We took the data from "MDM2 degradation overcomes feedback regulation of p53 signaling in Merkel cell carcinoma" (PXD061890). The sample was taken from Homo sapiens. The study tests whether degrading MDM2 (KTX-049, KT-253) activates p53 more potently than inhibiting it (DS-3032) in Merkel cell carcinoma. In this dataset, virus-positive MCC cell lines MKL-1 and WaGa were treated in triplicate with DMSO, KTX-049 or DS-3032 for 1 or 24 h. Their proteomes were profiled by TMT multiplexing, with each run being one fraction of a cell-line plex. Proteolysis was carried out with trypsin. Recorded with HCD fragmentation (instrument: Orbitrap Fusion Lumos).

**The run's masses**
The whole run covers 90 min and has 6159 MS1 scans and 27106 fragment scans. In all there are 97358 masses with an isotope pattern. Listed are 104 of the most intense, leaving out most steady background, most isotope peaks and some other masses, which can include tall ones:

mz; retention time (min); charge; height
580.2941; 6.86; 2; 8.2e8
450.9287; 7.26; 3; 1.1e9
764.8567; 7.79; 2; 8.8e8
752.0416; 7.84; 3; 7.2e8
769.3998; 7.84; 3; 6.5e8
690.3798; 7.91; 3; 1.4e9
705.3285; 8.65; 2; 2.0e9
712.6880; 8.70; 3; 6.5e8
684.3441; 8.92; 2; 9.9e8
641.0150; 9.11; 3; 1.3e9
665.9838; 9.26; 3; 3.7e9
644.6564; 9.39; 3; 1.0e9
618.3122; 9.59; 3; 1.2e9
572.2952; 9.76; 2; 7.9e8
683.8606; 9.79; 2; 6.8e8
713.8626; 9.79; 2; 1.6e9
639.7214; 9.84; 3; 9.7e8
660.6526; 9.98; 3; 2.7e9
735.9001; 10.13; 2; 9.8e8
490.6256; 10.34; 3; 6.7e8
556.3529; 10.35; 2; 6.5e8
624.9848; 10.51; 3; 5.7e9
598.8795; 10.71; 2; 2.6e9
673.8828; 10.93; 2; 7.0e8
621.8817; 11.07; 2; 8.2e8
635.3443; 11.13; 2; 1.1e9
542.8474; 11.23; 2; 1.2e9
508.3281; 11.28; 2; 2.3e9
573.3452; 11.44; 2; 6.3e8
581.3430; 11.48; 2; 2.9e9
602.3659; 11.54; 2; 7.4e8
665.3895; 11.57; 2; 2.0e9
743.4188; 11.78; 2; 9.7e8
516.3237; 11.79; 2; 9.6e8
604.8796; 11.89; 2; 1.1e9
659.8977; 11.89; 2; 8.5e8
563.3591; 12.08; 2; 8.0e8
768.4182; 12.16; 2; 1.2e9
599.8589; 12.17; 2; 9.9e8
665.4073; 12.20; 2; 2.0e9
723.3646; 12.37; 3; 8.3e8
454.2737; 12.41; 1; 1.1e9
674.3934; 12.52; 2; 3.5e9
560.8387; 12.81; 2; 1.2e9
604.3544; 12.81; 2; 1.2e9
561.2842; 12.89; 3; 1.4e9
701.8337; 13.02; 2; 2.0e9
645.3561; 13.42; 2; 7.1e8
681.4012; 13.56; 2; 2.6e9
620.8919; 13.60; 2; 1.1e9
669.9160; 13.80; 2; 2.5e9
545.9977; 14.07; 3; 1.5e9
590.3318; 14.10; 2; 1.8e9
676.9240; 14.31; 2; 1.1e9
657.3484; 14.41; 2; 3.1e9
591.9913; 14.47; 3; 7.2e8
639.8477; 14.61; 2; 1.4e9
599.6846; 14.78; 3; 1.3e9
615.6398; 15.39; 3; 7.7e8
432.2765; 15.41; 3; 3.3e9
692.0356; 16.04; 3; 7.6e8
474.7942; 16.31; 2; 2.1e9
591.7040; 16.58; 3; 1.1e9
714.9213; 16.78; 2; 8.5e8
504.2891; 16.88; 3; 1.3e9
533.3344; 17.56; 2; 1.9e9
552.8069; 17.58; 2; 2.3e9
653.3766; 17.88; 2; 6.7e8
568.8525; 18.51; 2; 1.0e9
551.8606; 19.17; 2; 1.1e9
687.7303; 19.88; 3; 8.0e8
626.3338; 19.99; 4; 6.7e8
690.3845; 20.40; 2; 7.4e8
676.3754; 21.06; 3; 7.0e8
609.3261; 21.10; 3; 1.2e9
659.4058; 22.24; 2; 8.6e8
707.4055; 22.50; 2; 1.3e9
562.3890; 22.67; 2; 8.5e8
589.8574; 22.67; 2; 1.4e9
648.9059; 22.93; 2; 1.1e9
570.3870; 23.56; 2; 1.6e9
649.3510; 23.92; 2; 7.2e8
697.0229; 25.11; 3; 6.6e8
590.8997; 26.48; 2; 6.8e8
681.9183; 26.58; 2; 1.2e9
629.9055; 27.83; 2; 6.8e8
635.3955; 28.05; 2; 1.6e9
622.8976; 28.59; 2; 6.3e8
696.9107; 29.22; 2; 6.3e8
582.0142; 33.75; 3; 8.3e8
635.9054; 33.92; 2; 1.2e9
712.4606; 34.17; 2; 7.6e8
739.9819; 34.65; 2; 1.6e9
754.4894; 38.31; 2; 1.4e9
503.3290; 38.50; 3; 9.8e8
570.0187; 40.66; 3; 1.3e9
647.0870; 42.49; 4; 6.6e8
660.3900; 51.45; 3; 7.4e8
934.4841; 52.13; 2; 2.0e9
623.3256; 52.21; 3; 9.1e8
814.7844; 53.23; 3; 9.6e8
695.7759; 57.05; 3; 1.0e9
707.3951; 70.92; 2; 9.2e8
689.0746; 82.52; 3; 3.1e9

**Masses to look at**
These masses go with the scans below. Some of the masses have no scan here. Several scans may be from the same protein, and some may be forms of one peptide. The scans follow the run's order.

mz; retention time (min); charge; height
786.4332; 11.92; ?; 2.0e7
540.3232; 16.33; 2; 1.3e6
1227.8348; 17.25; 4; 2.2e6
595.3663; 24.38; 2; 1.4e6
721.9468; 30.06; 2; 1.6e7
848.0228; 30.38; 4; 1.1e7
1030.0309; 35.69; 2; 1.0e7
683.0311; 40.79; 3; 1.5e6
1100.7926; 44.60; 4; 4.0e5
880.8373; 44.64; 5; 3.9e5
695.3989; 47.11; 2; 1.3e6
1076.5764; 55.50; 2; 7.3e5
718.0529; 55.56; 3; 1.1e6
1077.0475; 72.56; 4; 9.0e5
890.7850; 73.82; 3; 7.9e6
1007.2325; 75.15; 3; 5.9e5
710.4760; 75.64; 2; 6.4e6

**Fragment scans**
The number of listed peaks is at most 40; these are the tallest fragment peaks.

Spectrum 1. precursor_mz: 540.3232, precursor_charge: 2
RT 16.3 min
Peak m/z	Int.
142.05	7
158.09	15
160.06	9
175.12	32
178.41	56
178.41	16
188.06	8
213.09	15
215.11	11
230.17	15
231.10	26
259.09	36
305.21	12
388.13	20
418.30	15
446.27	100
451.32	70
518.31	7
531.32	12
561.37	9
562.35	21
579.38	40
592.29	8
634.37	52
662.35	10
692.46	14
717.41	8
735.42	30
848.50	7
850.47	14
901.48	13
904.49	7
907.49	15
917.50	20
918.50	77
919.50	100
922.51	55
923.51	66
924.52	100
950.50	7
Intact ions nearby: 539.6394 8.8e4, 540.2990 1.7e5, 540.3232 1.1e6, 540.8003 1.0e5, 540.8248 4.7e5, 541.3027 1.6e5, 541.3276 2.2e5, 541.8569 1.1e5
ID: [TMTpro]-LTDTLGR
Probability correct: 98%
Ion assignments:
158.09  y1-17
175.12  y1
215.11  y2-17
305.21  intact tag
418.30  b1
446.27  y4
531.32  precursor-18^2+
634.37  b3
662.35  y6
717.41  b4-18
735.42  b4
848.50  b5

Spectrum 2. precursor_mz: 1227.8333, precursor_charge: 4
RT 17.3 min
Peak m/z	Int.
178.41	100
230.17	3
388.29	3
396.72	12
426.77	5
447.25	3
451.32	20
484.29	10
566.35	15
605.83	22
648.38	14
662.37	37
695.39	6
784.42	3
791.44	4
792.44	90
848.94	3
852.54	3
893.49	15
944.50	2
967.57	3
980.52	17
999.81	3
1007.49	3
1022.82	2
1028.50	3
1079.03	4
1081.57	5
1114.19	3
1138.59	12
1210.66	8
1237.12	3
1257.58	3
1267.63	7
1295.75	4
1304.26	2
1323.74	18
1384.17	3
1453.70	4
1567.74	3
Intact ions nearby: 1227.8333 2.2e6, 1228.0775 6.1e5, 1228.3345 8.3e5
ID: [TMTpro]-K[TMTpro]DDENIPM[Oxidation]ETEETHLEETTESQQNGEEGTSTPEDK[TMTpro] isolated at M+2
Probability correct: 95%
Ion assignments:
396.72  y4^2+
426.77  b2^2+
447.25  y5^2+
451.32  y1
484.29  b3^2+
566.35  y2
605.83  b5^2+
662.37  b6^2+
695.39  y3
784.42  b8^2+
792.44  y4
848.94  b9^2+
852.54  b2
893.49  y5
967.57  b3
980.52  y6
1028.50  b12^2+
1079.03  b13^2+
1081.57  y7
1138.59  y8
1210.66  b5
1267.63  y9
1295.75  a6
1323.74  b6
1453.70  y11
1567.74  y12

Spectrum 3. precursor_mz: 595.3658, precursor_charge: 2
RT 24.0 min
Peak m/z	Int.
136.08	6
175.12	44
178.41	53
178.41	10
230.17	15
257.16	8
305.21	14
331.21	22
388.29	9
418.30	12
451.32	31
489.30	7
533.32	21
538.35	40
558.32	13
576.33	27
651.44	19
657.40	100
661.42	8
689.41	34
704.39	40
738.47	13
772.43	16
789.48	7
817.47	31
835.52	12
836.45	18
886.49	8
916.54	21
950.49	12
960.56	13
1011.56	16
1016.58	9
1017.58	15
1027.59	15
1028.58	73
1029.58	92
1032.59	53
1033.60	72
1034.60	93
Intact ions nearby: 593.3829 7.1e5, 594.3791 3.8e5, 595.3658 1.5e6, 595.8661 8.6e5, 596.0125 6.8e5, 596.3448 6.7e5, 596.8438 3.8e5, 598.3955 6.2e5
ID: [TMTpro]-IDGNLVVR
Probability correct: 99%
Ion assignments:
175.12  y1
257.16  y2-17
305.21  intact tag
418.30  b1
533.32  b2
657.40  y6
704.39  b4
772.43  y7
789.48  a5
817.47  b5
916.54  b6

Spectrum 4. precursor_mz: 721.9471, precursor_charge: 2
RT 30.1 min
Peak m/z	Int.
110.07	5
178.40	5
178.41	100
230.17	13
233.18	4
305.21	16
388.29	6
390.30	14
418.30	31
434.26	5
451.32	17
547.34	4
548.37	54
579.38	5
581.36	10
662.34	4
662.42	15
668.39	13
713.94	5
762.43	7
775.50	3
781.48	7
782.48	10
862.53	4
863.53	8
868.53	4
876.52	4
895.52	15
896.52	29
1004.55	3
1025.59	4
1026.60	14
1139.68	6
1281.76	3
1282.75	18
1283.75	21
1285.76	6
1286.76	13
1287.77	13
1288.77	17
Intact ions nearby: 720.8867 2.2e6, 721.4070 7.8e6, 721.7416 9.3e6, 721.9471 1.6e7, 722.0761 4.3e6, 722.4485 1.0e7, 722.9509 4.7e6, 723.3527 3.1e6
ID: [TMTpro]-IYSINPK[TMTpro]
Probability correct: 99%
Ion assignments:
305.21  intact tag
390.30  a1
418.30  b1
451.32  y1
548.37  y2
581.36  b2
662.42  y3
668.39  b3
775.50  y4
781.48  b4
862.53  y5
895.52  b5
1025.59  y6

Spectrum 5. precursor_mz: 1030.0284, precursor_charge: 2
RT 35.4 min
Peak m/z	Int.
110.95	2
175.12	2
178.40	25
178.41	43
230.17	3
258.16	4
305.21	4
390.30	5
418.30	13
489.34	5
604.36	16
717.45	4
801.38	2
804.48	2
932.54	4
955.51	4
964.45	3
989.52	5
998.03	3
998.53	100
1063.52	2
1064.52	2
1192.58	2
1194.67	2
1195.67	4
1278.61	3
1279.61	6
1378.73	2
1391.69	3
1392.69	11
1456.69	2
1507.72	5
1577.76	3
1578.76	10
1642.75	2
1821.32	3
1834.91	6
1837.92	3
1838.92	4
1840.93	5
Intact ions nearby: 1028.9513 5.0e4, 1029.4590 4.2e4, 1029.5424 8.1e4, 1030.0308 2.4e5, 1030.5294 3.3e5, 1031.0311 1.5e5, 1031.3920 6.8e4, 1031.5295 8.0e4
ID: [TMTpro]-IADISQVYTQNAEM[Oxidation]R
Probability correct: 98%
Ion assignments:
175.12  y1
258.16  y2-64
305.21  intact tag
390.30  a1
418.30  b1
489.34  b2
604.36  b3
717.45  b4
801.38  y7-64
804.48  b5
932.54  b6
964.45  y8-64
998.03  precursor-64^2+
1063.52  y9-64
1064.52  y9-64 13C
1194.67  b8
1278.61  y11-64
1391.69  y12-64
1577.76  y14-64

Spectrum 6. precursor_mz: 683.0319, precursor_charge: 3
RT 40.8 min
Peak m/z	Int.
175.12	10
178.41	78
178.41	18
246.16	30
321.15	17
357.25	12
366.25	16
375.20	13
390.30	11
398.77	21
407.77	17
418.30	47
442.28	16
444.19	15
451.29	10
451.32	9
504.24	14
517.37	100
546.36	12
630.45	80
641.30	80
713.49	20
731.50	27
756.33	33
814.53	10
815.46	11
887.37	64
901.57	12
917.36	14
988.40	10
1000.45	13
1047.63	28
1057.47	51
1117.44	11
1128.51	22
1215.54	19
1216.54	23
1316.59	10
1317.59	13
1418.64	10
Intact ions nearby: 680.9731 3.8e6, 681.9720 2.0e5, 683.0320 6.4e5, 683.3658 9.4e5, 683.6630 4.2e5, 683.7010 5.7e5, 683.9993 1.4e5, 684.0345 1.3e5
ID: unknown

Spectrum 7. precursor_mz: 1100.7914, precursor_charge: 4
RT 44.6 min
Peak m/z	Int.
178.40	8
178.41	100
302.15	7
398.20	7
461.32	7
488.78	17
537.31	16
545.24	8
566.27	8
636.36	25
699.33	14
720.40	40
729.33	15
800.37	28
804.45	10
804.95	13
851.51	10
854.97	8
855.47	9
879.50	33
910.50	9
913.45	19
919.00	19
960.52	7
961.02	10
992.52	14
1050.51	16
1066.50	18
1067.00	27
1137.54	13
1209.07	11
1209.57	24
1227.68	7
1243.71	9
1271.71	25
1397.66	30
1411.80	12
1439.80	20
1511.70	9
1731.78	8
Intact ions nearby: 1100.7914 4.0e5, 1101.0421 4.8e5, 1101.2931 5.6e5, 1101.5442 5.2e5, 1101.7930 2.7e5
ID: [TMTpro]-RPSYAPPPTPAPATQM[Oxidation]PSTPGFVGYNPYSHLAYNNYR
Probability correct: 99%
Ion assignments:
302.15  int PGF
398.20  int PATQ
461.32  b1
488.78  b6^2+
537.31  b7^2+
545.24  int PATQM[Oxidation]
566.27  y4
636.36  b9^2+
699.33  y11^2+
720.40  b11^2+
729.33  y5
800.37  y6
804.45  b13^2+
804.95  b13^2+ 13C
851.51  a5
854.97  b14^2+
855.47  b14^2+ 13C
879.50  b5
913.45  y7
919.00  b15^2+
992.52  b16^2+
1050.51  y8
1066.50  y18^2+
1067.00  y18^2+ 13C
1137.54  y9
1209.07  y21^2+
1209.57  y21^2+ 13C
1243.71  a9
1271.71  b9
1397.66  y11
1411.80  a11
1439.80  b11
1511.70  y12
1731.78  y14

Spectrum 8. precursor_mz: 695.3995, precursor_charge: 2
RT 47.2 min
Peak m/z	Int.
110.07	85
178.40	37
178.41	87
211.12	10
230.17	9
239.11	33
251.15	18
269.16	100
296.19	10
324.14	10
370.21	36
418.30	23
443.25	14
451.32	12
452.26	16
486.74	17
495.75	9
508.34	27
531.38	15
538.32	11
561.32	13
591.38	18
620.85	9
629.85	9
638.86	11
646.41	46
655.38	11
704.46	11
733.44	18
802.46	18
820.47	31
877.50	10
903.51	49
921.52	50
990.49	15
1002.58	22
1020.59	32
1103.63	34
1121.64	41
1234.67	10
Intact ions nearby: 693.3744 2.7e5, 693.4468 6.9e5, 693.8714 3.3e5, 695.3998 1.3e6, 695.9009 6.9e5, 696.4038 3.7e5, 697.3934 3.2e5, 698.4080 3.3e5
ID: [TMTpro]-LLDSSTVTHL
Probability correct: 99%
Ion assignments:
110.07  H immonium
211.12  int TH-28
239.11  int TH
251.15  y2-18
269.16  y2
370.21  y3
418.30  b1
531.38  b2
620.85  b9-18^2+
629.85  b9^2+
646.41  b3
733.44  b4
802.46  b5-18
820.47  b5
903.51  b6-18
921.52  b6
1002.58  b7-18
1020.59  b7
1103.63  b8-18
1121.64  b8

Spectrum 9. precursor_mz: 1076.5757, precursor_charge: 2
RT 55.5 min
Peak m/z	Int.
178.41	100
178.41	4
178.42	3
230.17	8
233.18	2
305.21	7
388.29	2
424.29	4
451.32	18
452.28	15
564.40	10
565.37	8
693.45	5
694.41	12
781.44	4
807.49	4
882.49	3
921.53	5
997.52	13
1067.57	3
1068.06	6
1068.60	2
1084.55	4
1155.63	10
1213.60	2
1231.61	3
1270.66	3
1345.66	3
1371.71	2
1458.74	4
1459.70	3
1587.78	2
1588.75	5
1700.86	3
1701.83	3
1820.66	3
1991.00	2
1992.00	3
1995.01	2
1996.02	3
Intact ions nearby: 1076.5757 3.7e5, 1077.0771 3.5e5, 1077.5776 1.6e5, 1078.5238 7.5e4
ID: [TMTpro]-FLESTDSFNNELK[TMTpro]
Probability correct: 99%
Ion assignments:
305.21  intact tag
424.29  a1
451.32  y1
452.28  b1
564.40  y2
565.37  b2
693.45  y3
694.41  b3
781.44  b4
807.49  y4
882.49  b5
921.53  y5
997.52  b6
1067.57  precursor-18^2+
1068.06  precursor-17^2+
1068.60  y6
1084.55  b7
1155.63  y7
1213.60  b8-18
1231.61  b8
1270.66  y8
1345.66  b9
1371.71  y9
1458.74  y10
1459.70  b10
1587.78  y11
1588.75  b11
1700.86  y12
1701.83  b12

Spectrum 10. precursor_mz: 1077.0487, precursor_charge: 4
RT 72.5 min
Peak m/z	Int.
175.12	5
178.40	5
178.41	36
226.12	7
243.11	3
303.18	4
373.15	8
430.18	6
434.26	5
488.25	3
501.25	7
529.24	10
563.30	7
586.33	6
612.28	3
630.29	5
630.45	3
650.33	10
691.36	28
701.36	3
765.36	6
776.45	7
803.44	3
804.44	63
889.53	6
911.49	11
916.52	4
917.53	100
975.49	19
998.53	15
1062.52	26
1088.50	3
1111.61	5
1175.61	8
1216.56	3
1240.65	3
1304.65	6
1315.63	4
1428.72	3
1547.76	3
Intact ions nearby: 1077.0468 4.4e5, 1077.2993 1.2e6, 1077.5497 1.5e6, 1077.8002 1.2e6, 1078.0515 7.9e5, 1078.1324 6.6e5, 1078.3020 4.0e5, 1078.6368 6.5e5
ID: [TMTpro]-EEQLIPQM[Oxidation]GVTSSGLNQVLSQQANQEISPLDSM[Oxidation]IQR
Probability correct: 90%
Ion assignments:
175.12  y1
226.12  int PQ
243.11  int NQ
303.18  y2
373.15  int PQM[Oxidation]
430.18  int PQM[Oxidation]G
434.26  b1
488.25  y8^2+
529.24  int PQM[Oxidation]GV
563.30  b2
586.33  y5-64
630.29  int PQM[Oxidation]GVT
650.33  y5
691.36  b3
701.36  y6-64
765.36  y6
776.45  a4
804.44  b4
889.53  a5
911.49  y8-64
917.53  b5
975.49  y8
998.53  y9-64
1062.52  y9
1111.61  y10-64
1175.61  y10
1240.65  y11-64
1304.65  y11

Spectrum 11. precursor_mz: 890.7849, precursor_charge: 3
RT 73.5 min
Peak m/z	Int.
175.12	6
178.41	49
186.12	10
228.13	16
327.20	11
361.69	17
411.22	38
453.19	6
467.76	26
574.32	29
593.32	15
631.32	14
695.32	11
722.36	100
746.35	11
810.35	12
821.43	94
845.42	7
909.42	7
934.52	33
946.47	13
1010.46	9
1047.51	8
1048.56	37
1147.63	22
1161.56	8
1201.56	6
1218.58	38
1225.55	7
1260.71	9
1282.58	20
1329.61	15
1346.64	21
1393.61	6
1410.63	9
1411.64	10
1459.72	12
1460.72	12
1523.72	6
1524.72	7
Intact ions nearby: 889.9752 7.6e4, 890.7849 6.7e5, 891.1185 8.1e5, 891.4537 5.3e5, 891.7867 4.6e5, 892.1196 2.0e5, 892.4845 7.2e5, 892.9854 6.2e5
ID: [TMTpro]-SSNEVLNVIQGNTTVDELM[Oxidation]MR
Probability correct: 50%
Next best: [TMTpro]-SSNEVLNVIQGNTTVDELMM[Oxidation]R (45%)
Localization is not certain.
Ion assignments, assuming the first:
175.12  y1
228.13  int LN
327.20  int VLN
453.19  y3
593.32  b3
631.32  y5-64
695.32  y5
722.36  b4
746.35  y6-64
810.35  y6
821.43  b5
845.42  y7-64
909.42  y7
934.52  b6
946.47  y8-64
1010.46  y8
1047.51  y9-64
1048.56  b7
1147.63  b8
1161.56  y10-64
1218.58  y11-64
1225.55  y10
1260.71  b9
1282.58  y11
1346.64  y12-64
1393.61  y12-17
1410.63  y12
1411.64  y12 13C
1459.72  y13-64
1460.72  y13-64 13C
1523.72  y13
1524.72  y13 13C

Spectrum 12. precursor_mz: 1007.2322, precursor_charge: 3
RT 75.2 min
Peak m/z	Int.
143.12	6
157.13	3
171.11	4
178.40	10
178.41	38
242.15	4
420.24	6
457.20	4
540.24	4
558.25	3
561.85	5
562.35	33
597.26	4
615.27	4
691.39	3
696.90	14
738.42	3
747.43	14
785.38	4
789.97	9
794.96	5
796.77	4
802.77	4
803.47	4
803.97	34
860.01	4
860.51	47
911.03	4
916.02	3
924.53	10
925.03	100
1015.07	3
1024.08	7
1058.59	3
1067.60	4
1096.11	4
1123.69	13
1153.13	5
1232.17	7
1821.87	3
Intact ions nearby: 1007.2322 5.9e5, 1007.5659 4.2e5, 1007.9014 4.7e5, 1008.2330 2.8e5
ID: [TMTpro]-DGTLK[TMTpro]PGDTIIEPTSGNTGIGLALA
Probability correct: 99%
Ion assignments:
143.12  int GI-28
171.11  int GI
242.15  int GLA
420.24  b1
457.20  int PTSGN
558.25  int PTSGNT
562.35  b5^2+
691.39  b4
696.90  b8^2+
738.42  b9-18^2+
747.43  b9^2+
794.96  b10-18^2+
803.97  b10^2+
860.51  b11^2+
916.02  b12-18^2+
925.03  b12^2+
1015.07  b14-18^2+
1024.08  b14^2+
1058.59  b15-18^2+
1067.60  b15^2+
1096.11  b16^2+
1123.69  b5
1153.13  b17^2+
1232.17  b19^2+

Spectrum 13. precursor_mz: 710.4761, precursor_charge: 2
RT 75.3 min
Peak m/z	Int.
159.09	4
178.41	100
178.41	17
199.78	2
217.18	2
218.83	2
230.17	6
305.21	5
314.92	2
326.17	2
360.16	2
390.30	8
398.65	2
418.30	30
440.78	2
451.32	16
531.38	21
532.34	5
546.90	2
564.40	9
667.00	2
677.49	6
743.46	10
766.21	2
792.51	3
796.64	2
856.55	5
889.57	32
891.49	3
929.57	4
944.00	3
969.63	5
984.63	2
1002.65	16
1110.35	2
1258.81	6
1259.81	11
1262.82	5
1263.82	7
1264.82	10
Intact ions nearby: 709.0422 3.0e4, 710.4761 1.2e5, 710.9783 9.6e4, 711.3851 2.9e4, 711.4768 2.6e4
ID: [TMTpro]-ILPDILK[TMTpro]
Probability correct: 99%
Ion assignments:
305.21  intact tag
326.17  int LPD
390.30  a1
418.30  b1
451.32  y1
531.38  b2
564.40  y2
677.49  y3
743.46  b4
792.51  y4
856.55  b5
889.57  y5
969.63  b6
984.63  y6-18
1002.65  y6

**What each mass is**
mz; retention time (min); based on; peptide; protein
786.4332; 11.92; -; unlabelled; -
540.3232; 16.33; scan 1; [TMTpro]-LTDTLGR; CBS
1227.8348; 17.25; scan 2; [TMTpro]-K[TMTpro]DDENIPM[Oxidation]ETEETHLEETTESQQNGEEGTSTPEDK[TMTpro] isolated at M+2; SMARCE1
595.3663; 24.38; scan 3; [TMTpro]-IDGNLVVR; CYB5R3
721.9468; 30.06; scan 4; [TMTpro]-IYSINPK[TMTpro]; PHIP
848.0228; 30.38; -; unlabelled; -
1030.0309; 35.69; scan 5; [TMTpro]-IADISQVYTQNAEM[Oxidation]R; PSMA6
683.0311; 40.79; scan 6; unlabelled; -
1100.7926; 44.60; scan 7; [TMTpro]-RPSYAPPPTPAPATQM[Oxidation]PSTPGFVGYNPYSHLAYNNYR; SMARCE1
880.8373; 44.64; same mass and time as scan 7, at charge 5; [TMTpro]-RPSYAPPPTPAPATQM[Oxidation]PSTPGFVGYNPYSHLAYNNYR; SMARCE1
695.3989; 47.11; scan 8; [TMTpro]-LLDSSTVTHL; PSMA6
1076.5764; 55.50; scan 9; [TMTpro]-FLESTDSFNNELK[TMTpro]; SMARCE1
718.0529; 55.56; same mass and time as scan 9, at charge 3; [TMTpro]-FLESTDSFNNELK[TMTpro]; SMARCE1
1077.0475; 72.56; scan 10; [TMTpro]-EEQLIPQM[Oxidation]GVTSSGLNQVLSQQANQEISPLDSM[Oxidation]IQR; PHIP
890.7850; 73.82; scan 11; [TMTpro]-SSNEVLNVIQGNTTVDELM[Oxidation]MR (site uncertain); FAF1
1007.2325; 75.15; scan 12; [TMTpro]-DGTLK[TMTpro]PGDTIIEPTSGNTGIGLALA; CBS
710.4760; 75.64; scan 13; [TMTpro]-ILPDILK[TMTpro]; CBS

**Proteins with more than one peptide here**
- Scans 1, 12 and 13: 3 peptides of Cystathionine beta-synthase (CBS, P35520). These scans cover residues 76-82, 133-157 and 492-498 of its 551 residues.
- Scans 2, 7 and 9: 3 peptides of SWI/SNF-related matrix-associated actin-dependent regulator of chromatin subfamily E member 1 (SMARCE1, Q969G3). These scans cover residues 4-40, 259-271 and 333-367 of its 411 residues.
- Scans 4 and 10: 2 peptides of PH-interacting protein (PHIP, Q8WWQ0). These scans cover residues 614-649 and 983-989 of its 1821 residues.
- Scans 5 and 8: 2 peptides of Proteasome subunit alpha type-6 (PSMA6, P60900). These scans cover residues 60-69 and 118-132 of its 246 residues.